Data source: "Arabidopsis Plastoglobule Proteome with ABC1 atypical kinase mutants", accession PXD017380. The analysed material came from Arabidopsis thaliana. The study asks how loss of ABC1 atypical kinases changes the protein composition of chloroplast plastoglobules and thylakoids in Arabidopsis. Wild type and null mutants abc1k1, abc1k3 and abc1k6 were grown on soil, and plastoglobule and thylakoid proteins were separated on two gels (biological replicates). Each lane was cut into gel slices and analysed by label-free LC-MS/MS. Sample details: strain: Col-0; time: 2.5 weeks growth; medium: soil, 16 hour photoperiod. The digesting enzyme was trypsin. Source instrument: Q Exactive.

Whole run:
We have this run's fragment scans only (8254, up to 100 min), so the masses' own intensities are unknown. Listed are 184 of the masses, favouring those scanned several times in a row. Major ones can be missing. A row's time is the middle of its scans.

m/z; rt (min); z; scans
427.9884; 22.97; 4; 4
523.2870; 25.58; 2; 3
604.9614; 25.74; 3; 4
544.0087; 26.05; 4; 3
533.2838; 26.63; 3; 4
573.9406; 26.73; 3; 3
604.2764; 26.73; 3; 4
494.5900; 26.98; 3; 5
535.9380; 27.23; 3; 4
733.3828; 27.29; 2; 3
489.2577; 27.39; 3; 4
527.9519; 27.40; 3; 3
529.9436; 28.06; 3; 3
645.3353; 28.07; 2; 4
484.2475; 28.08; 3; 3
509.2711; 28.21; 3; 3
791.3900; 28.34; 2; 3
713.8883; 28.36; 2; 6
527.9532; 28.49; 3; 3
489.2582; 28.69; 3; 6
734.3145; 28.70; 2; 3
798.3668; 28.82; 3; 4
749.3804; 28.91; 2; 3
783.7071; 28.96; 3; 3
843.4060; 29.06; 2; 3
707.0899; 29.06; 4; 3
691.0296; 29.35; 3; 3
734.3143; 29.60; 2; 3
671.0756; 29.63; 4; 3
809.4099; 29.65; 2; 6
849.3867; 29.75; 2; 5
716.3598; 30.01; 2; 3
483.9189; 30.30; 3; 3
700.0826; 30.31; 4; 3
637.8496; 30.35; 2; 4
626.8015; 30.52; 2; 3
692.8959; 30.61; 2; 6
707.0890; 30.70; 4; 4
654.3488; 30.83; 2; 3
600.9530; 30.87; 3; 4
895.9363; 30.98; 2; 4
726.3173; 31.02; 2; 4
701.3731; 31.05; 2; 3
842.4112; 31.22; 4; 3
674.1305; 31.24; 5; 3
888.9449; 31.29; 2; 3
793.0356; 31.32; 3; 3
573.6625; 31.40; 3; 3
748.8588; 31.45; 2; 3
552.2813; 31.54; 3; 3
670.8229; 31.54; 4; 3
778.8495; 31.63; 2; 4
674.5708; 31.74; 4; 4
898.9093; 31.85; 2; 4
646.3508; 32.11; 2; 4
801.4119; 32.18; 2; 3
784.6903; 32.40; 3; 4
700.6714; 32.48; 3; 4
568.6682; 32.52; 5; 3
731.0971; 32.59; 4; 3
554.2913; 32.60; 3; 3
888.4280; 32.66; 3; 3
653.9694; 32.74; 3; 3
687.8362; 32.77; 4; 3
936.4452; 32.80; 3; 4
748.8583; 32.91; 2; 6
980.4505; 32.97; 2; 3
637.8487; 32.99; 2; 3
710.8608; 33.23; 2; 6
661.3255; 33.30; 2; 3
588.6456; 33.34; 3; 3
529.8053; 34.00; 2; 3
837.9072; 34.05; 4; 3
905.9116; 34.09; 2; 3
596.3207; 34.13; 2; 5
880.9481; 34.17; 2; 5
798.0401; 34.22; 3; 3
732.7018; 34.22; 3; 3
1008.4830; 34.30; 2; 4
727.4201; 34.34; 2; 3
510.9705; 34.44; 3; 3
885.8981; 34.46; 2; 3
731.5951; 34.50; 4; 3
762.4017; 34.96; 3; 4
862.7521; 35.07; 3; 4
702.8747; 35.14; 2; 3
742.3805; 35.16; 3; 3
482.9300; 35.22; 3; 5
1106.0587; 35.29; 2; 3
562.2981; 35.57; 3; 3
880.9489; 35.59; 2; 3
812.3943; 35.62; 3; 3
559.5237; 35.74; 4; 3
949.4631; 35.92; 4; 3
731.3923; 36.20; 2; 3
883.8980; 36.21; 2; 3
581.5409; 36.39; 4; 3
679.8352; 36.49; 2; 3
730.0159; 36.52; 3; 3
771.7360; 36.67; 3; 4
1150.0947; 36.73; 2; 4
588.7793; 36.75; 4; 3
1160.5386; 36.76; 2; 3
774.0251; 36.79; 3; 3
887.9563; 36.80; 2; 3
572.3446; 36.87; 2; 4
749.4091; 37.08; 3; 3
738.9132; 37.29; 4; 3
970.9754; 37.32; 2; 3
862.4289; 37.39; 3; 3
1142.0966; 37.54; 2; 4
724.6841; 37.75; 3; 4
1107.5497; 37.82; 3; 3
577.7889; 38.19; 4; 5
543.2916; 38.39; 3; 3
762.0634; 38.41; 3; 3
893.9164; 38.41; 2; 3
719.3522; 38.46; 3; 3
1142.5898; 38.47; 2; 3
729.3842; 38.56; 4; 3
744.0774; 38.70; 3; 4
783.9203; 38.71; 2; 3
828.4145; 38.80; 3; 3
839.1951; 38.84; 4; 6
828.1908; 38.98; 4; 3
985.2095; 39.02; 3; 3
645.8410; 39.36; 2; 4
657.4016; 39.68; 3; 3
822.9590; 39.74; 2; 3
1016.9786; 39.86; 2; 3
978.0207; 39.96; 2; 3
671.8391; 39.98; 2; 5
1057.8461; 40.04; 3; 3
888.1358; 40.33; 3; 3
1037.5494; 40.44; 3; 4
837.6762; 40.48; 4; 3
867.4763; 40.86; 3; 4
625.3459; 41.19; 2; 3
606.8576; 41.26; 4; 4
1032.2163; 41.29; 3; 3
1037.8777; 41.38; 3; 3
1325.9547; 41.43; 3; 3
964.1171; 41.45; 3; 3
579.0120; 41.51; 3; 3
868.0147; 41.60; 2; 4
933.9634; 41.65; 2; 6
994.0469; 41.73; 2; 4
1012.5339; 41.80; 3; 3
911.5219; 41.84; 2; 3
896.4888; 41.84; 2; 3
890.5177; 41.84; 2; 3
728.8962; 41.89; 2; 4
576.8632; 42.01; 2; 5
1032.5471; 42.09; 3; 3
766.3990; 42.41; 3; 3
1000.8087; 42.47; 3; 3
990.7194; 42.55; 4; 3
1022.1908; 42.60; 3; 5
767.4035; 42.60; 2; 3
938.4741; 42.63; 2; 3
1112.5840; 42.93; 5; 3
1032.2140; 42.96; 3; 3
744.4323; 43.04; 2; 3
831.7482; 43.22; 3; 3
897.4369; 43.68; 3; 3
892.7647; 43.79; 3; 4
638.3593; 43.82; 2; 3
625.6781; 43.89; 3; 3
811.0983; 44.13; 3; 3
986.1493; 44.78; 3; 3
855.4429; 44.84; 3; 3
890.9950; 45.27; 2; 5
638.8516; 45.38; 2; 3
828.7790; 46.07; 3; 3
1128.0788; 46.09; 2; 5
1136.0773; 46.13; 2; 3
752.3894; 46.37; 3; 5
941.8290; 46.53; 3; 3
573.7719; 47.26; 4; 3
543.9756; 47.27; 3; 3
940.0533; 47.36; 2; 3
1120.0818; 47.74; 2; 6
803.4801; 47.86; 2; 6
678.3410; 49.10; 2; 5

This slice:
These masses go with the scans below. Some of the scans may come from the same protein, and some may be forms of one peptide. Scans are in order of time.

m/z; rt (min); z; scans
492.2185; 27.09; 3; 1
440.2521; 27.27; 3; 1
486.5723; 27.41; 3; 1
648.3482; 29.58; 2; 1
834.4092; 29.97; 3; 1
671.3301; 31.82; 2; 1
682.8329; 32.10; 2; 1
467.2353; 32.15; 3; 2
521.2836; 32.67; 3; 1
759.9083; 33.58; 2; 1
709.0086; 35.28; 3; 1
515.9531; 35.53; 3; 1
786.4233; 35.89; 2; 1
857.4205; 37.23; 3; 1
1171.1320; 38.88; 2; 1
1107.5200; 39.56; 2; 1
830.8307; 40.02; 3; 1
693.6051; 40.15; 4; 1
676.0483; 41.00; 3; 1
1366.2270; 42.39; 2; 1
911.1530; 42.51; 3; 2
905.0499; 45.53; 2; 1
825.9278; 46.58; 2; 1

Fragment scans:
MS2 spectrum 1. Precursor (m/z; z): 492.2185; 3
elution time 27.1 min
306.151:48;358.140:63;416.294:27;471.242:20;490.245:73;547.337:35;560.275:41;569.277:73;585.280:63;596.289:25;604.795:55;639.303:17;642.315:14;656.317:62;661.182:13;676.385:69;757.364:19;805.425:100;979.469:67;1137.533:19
Candidates, best first: no reliable match

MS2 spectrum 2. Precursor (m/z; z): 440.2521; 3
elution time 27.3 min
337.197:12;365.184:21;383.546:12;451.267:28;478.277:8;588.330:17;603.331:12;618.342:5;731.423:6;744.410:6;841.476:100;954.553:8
Candidates, best first:
- IGGHLPGVHYIR, probability 99%
Fragment matches: 451.267 y3 | 588.330 y4 | 744.410 y6 | 841.476 y7 | 954.553 y8 | 603.331 y11^2 | 478.277 b5 | 731.423 b8

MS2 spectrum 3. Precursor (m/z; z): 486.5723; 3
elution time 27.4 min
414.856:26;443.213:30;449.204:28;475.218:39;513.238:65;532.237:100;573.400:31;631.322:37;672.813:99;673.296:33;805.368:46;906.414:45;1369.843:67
Candidates, best first:
- LPGFHTC[Propionamide]VGGGGER, probability 40%
- another sequence or form, probability 60%
Fragment matches: 475.218 y5 | 631.322 y7 | 805.368 y8 | 906.414 y9 | 672.813 y13^2 | 513.238 y10-H2O^2

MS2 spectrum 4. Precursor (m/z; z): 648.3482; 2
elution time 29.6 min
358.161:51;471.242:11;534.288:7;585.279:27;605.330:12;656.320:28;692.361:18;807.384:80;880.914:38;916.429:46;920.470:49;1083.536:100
Candidates, best first:
- LVYLDSAATSQK, probability 99%
Fragment matches: 534.288 y5 | 605.330 y6 | 692.361 y7 | 807.384 y8 | 920.470 y9 | 1083.536 y10

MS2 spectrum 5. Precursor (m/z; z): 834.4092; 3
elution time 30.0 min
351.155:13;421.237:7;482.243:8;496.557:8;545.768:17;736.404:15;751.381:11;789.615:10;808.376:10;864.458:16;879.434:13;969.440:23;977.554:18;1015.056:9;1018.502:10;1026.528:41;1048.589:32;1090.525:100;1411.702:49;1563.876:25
Candidates, best first:
- LISGEHVGALAM[Oxidation]SEPNAGSDVVGM[Oxidation]K, probability 90%
Fragment matches: 751.381 y7 | 879.434 y9 | 1090.525 y11 | 545.768 y11^2 | 736.404 b7 | 864.458 b9 | 977.554 b10 | 1048.589 b11 | 1411.702 b14 | 1026.528 y11-CH4SO

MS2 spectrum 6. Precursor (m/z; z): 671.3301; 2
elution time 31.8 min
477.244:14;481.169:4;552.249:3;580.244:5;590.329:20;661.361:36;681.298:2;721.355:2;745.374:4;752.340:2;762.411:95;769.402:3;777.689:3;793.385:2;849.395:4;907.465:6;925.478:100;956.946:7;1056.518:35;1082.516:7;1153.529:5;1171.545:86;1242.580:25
Candidates, best first:
- VADMYTALQSSR, probability 99%
Fragment matches: 477.244 y4 | 590.329 y5 | 661.361 y6 | 762.411 y7 | 925.478 y8 | 1056.518 y9 | 1171.545 y10 | 1242.580 y11 | 580.244 b5 | 681.298 b6 | 752.340 b7 | 907.465 y8-H2O | 1153.529 y10-H2O | 552.249 a5

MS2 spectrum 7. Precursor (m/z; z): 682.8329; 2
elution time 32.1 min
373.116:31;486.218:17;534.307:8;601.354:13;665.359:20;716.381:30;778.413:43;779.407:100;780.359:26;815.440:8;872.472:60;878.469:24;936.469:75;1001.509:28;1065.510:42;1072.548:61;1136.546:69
Candidates, best first:
- EVAEGVDMM[Oxidation]IVR, probability 90%
- EVAEGVDM[Oxidation]MIVR, probability 5%
Fragment matches (top candidate): 534.307 y4 | 665.359 y5 | 780.359 y6 | 936.469 y8 | 1065.510 y9 | 1136.546 y10 | 486.218 b5 | 601.354 y5-CH4SO | 716.381 y6-CH4SO | 815.440 y7-CH4SO | 872.472 y8-CH4SO | 1001.509 y9-CH4SO | 1072.548 y10-CH4SO

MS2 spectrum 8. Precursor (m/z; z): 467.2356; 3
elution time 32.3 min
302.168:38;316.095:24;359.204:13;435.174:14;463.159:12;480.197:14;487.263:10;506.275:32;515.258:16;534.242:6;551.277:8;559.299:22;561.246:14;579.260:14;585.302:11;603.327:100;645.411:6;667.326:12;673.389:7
Candidates, best first:
- [Acetyl]-MSIGHSAAPFSPR, probability 75%
- another sequence or form, probability 25%
Fragment matches: 359.204 y3 | 506.275 y4 | 603.327 y5 | 302.168 y5^2

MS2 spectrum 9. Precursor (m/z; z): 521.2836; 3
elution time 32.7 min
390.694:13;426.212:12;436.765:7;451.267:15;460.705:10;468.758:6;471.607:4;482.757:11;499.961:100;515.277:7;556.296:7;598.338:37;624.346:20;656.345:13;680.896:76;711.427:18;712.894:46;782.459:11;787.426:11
Candidates, best first:
- HLRPEM[Oxidation]ALFYLR, probability 99%
Fragment matches: 451.267 y3 | 598.338 y4 | 711.427 y5 | 782.459 y6 | 656.345 y10^2 | 712.894 y11^2 | 390.694 b6^2 | 426.212 b7^2 | 482.757 b8^2 | 556.296 b9^2 | 624.346 y10-CH4SO^2 | 680.896 y11-CH4SO^2 | 787.426 b7-CH4SO | 515.277 p-H2O^3

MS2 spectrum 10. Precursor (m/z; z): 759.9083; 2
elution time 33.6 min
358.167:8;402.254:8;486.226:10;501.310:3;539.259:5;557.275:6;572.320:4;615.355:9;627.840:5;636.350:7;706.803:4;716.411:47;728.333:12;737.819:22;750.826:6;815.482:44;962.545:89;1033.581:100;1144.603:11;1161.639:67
Candidates, best first:
- ASAQQAFVTNVINR, probability 99%
Fragment matches: 501.310 y4 | 615.355 y5 | 716.411 y6 | 815.482 y7 | 962.545 y8 | 1033.581 y9 | 1161.639 y10 | 358.167 b4 | 486.226 b5 | 557.275 b6 | 1144.603 y10-NH3 | 572.320 y10-H2O^2 | 636.350 y11-H2O^2 | 539.259 b6-H2O

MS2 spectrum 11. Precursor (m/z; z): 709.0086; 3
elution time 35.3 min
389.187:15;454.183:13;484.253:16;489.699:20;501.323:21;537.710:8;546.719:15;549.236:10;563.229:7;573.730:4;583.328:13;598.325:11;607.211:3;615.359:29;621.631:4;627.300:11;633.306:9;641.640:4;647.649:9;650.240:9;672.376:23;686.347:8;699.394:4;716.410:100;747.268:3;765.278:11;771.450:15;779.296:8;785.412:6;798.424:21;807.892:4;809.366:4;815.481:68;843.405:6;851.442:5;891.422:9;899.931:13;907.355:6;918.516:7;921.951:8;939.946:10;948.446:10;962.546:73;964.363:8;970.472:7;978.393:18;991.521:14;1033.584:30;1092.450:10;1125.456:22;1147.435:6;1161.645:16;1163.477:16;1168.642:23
Against scan 10, this peptide measures about 606.20 Da heavier. Shared peaks include scan 10's y4, y5, y6, y7, y8, y9 and y10. Moved by the same mass: scan 10's b4 to 964.363 (b10 here), b5 to 1092.450 (b11 here), b6 to 1163.477 (b12 here).
Candidates, best first:
- ANPNADASAQQAFVTNVINR with an aluminium ion in place of three protons (+23.958 Da); the site is not settled, probability 90%
Fragment matches: 501.323 y4 | 615.359 y5 | 716.410 y6 | 815.481 y7 | 962.546 y8 | 1033.584 y9 | 1161.645 y10 | 921.951 y17^2 | 970.472 y18^2 | 607.211 b6 | 765.278 b8 | 964.363 b10 | 1092.450 b11 | 1163.477 b12 | 598.325 y5-NH3 | 699.394 y6-NH3 | 747.268 b8-H2O

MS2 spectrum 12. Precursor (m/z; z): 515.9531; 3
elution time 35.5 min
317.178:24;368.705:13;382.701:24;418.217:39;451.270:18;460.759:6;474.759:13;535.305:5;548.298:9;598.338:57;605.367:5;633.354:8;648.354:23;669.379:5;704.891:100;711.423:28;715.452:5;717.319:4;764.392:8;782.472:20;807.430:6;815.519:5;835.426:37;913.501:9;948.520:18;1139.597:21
Relative to scan 9, this peptide measures about 15.99 Da lighter. The peaks in common include that scan's y3, y4, y5 and y6. Shifted by that mass, divided by the ion's charge: scan 9's b6^2 to 382.701, b7^2 to 418.217, b8^2 to 474.759, b9^2 to 548.298, y10^2 to 648.354.
Candidates, best first:
- HLRPEMALFYLR, probability 99%
Fragment matches: 451.270 y3 | 598.338 y4 | 711.423 y5 | 782.472 y6 | 913.501 y7 | 1139.597 y9 | 648.354 y10^2 | 704.891 y11^2 | 633.354 b5 | 317.178 b5^2 | 764.392 b6 | 382.701 b6^2 | 835.426 b7 | 418.217 b7^2 | 948.520 b8 | 474.759 b8^2 | 548.298 b9^2 | 807.430 a7

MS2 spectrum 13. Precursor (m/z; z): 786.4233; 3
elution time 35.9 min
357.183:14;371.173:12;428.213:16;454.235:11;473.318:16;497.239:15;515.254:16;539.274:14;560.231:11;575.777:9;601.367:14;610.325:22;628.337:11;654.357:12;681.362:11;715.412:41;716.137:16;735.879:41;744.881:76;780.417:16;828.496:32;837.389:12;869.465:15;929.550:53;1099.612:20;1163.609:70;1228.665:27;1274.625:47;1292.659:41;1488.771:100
Candidates, best first:
- AVADASILGAPVESM[Oxidation]TLNQQVVK, probability 99%
Fragment matches: 473.318 y4 | 601.367 y5 | 715.412 y6 | 828.496 y7 | 929.550 y8 | 1163.609 y10 | 1292.659 y11 | 1488.771 y13 | 744.881 y13^2 | 780.417 y14^2 | 357.183 b4 | 428.213 b5 | 515.254 b6 | 628.337 b7 | 869.465 b10 | 1099.612 y10-CH4SO | 1228.665 y11-CH4SO | 1274.625 y11-H2O | 735.879 y13-H2O^2 | 497.239 b6-H2O | 610.325 b7-H2O

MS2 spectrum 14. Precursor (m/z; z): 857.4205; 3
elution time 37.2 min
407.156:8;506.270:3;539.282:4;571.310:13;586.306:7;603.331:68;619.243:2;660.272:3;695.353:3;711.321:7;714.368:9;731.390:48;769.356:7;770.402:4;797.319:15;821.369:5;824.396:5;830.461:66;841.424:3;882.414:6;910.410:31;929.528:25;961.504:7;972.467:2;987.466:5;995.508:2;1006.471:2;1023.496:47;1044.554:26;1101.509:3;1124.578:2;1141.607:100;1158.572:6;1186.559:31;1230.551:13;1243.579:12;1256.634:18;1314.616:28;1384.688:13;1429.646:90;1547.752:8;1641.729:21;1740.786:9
Candidates, best first:
- AQEEMAHLLYGADPDVVQPMTVR, probability 99%
Fragment matches: 603.331 y5 | 731.390 y6 | 830.461 y7 | 929.528 y8 | 1044.554 y9 | 1141.607 y10 | 571.310 y10^2 | 1256.634 y11 | 1384.688 y13 | 1547.752 y14 | 660.272 b6 | 797.319 b7 | 910.410 b8 | 1023.496 b9 | 1186.559 b10 | 1243.579 b11 | 1314.616 b12 | 1429.646 b13 | 1641.729 b15 | 821.369 b15^2 | 1740.786 b16 | 586.306 y5-NH3 | 714.368 y6-NH3 | 1124.578 y10-NH3 | 1006.471 b9-NH3 | 882.414 a8 | 1158.572 a10 | 407.156 YGAD internal | 539.282 PDVVQ internal

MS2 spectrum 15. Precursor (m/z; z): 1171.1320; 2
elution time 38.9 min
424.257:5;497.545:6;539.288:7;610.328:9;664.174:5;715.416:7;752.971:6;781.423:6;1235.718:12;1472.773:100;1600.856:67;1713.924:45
Candidates, best first:
- AVADASILGAPVESMTLNQQVVK, probability 60%
- another sequence or form, probability 40%
Fragment matches: 715.416 y6 | 1472.773 y13 | 1600.856 y15 | 1713.924 y16 | 610.328 b7-H2O

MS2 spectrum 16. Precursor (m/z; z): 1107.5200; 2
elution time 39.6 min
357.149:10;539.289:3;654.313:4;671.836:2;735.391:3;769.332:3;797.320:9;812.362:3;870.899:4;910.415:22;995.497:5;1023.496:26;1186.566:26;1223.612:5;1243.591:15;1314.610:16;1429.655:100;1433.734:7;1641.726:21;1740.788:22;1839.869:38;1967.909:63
Compared with scan 14, the neutral mass is about 356.21 Da lighter. Recurring here: that scan's b8, b9, b10, b11, b12, b13, b15 and b16.
Candidates, best first:
- AQEEMAHLLYGADPDVVQPM, probability 99%
Fragment matches: 797.320 b7 | 910.415 b8 | 1023.496 b9 | 1186.566 b10 | 1243.591 b11 | 1314.610 b12 | 1429.655 b13 | 1641.726 b15 | 1740.788 b16 | 870.899 b16^2 | 1839.869 b17 | 1967.909 b18 | 812.362 b15-H2O^2 | 769.332 a7 | 995.497 a9

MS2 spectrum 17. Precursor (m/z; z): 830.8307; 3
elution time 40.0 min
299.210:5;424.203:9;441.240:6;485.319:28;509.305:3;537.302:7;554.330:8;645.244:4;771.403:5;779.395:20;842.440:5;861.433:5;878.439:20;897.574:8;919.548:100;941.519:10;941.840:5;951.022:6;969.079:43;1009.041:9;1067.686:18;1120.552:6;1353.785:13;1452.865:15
Candidates, best first: unknown

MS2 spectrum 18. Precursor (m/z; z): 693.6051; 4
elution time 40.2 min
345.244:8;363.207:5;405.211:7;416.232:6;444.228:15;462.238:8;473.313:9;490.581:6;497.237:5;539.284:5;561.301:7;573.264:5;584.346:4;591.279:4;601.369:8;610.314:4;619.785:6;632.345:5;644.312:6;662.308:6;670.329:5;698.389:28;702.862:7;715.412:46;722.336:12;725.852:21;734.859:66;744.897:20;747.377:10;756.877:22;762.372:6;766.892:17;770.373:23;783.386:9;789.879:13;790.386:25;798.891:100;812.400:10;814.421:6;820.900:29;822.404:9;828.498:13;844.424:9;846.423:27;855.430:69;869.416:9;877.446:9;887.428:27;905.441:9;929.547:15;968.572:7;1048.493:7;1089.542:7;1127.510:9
Compared with scan 13, the neutral mass is about 414.14 Da heavier. Recurring here: that scan's y4, y5, y6, y7 and y8.
Candidates, best first:
- GVSFAVADASILGAPVESM[Oxidation]TLNQQVVK and an aluminium ion in place of three protons (+23.958 Da), position not fixed by the fragments, probability 80%
- GVSFAVADASILGAP[Oxidation]VESMTLNQQVVK with an aluminium ion in place of three protons (+23.958 Da) (unlocalised), probability 10%
Fragment matches (top candidate): 473.313 y4 | 601.369 y5 | 715.412 y6 | 828.498 y7 | 929.547 y8 | 756.877 y13^2 | 820.900 y15^2 | 877.446 y16^2 | 462.238 b5 | 561.301 b6 | 632.345 b7 | 747.377 b8 | 905.441 b10 | 584.346 y5-NH3 | 698.389 y6-NH3 | 783.386 y14-H2O^2 | 812.400 y15-NH3^2 | 444.228 b5-H2O | 887.428 b10-H2O

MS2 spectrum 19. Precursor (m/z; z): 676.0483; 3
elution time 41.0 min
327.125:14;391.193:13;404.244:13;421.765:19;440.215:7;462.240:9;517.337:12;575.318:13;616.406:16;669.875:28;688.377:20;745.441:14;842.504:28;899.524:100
Candidates, best first:
- YNIALLPGDGIGPEVISVAK, probability 99%
Fragment matches: 404.244 y4 | 517.337 y5 | 616.406 y6 | 745.441 y7 | 842.504 y8 | 899.524 y9 | 669.875 y14^2 | 391.193 b3 | 462.240 b4 | 575.318 b5 | 440.215 PGDGI internal

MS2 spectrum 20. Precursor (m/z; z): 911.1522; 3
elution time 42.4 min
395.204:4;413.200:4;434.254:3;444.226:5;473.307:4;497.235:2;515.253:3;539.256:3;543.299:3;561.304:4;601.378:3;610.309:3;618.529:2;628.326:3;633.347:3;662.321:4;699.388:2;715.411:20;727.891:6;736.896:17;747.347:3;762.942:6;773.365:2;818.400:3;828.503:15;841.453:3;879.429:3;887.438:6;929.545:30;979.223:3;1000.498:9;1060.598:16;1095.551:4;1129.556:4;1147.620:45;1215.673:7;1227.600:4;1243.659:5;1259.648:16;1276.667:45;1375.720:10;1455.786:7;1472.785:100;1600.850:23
Compared with scan 13, the neutral mass is about 374.19 Da heavier. Recurring here: that scan's y4, y5, y6, y7 and y8.
Candidates, best first:
- GVSFAVADASILGAPVESMTLNQQVVK, probability 99%
Fragment matches: 473.307 y4 | 601.378 y5 | 715.411 y6 | 828.503 y7 | 929.545 y8 | 1060.598 y9 | 1147.620 y10 | 1276.667 y11 | 1375.720 y12 | 1472.785 y13 | 736.896 y13^2 | 1600.850 y15 | 561.304 b6 | 818.400 b9 | 1259.648 b14 | 1455.786 b16 | 727.891 y13-H2O^2 | 444.226 b5-H2O | 543.299 b6-H2O | 887.438 b10-H2O | 1000.498 b11-H2O

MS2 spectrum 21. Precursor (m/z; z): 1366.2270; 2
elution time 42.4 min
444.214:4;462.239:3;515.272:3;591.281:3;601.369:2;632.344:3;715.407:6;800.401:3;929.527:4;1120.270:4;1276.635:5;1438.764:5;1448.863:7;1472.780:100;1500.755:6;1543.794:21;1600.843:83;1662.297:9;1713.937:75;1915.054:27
The same neutral mass as scan 20, in a different charge state and at about the same time. Shared peaks include that scan's y5, y6, y8, y13 and y15.
Candidates, best first:
- GVSFAVADASILGAPVESMTLNQQVVK, probability 90%
Fragment matches: 601.369 y5 | 715.407 y6 | 929.527 y8 | 1276.635 y11 | 1472.780 y13 | 1543.794 y14 | 1600.843 y15 | 1713.937 y16 | 462.239 b5 | 632.344 b7 | 800.401 b9-H2O

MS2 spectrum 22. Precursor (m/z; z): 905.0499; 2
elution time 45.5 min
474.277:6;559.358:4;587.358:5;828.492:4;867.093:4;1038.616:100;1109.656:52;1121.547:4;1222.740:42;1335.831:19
Candidates, best first:
- FVVQLLAPLGC[Carbamidomethyl]LPIVR[Methyl], probability 35%
- another sequence or form, probability 65%
Fragment matches: 828.492 y7 | 1109.656 y10 | 1222.740 y11 | 1335.831 y12 | 474.277 b4 | 587.358 b5 | 1038.616 b10

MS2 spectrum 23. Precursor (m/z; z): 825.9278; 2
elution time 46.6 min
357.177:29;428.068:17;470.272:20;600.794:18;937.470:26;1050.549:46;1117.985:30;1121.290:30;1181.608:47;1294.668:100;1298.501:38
Candidates, best first:
- DAAVLMIEYIDEIR, probability 90%
Fragment matches: 937.470 y7 | 1050.549 y8 | 1181.608 y9 | 1294.668 y10 | 357.177 b4

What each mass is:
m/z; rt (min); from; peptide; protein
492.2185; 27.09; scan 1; unlabelled; -
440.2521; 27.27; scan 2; IGGHLPGVHYIR; MDAR5
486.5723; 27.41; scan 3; LPGFHTC[Propionamide]VGGGGER (only a guess); MDAR5, if the peptide is right
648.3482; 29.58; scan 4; LVYLDSAATSQK; NFS2
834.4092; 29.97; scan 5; LISGEHVGALAM[Oxidation]SEPNAGSDVVGM[Oxidation]K; IVD
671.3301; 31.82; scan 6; VADMYTALQSSR; IVD
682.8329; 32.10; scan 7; EVAEGVDMM[Oxidation]IVR (site uncertain); IMDH1
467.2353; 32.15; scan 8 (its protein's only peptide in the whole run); [Acetyl]-MSIGHSAAPFSPR (uncertain); F14O10.9, if the peptide is right (rests on one peptide)
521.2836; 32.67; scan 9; HLRPEM[Oxidation]ALFYLR; IMDH1
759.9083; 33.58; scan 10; ASAQQAFVTNVINR; ESM1
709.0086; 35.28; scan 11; ANPNADASAQQAFVTNVINR and an aluminium ion in place of three protons (+23.958 Da), position not fixed by the fragments; ESM1
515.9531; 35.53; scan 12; HLRPEMALFYLR; IMDH1
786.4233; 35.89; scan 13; AVADASILGAPVESM[Oxidation]TLNQQVVK; ESM1
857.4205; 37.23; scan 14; AQEEMAHLLYGADPDVVQPMTVR; ESM1
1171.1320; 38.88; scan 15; AVADASILGAPVESMTLNQQVVK (uncertain); ESM1, if the peptide is right
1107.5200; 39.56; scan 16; AQEEMAHLLYGADPDVVQPM; ESM1
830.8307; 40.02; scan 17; unlabelled; -
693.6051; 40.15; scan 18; GVSFAVADASILGAPVESM[Oxidation]TLNQQVVK + an aluminium ion in place of three protons (+23.958 Da) (site open) (site uncertain); ESM1
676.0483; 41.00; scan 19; YNIALLPGDGIGPEVISVAK; IMDH1
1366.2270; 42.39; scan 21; GVSFAVADASILGAPVESMTLNQQVVK; ESM1
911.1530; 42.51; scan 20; GVSFAVADASILGAPVESMTLNQQVVK; ESM1
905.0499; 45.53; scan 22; FVVQLLAPLGC[Carbamidomethyl]LPIVR[Methyl] (only a guess); ESM1, if the peptide is right
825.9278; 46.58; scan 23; DAAVLMIEYIDEIR; LYSA1 (or a close relative)

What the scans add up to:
- Scans 5 and 6: 2 peptides of Isovaleryl-CoA dehydrogenase, mitochondrial (IVD, Q9SWG0). These scans cover residues 142-166 and 313-324 of its 409 residues.
- Scans 7, 9, 12 and 19: 3 peptides of 3-isopropylmalate dehydrogenase 1, chloroplastic (IMDH1, Q9FMT1). These scans cover residues 47-66, 129-140 and 167-178 of its 409 residues.
- Scans 10, 11, 13, 14, 16, 18, 20 and 21: 6 peptides of GDSL esterase/lipase ESM1 (ESM1, Q9LJG3). These scans cover residues 111-137, 170-189 and 332-354 of its 392 residues. Scans 15 and 22 may belong here too.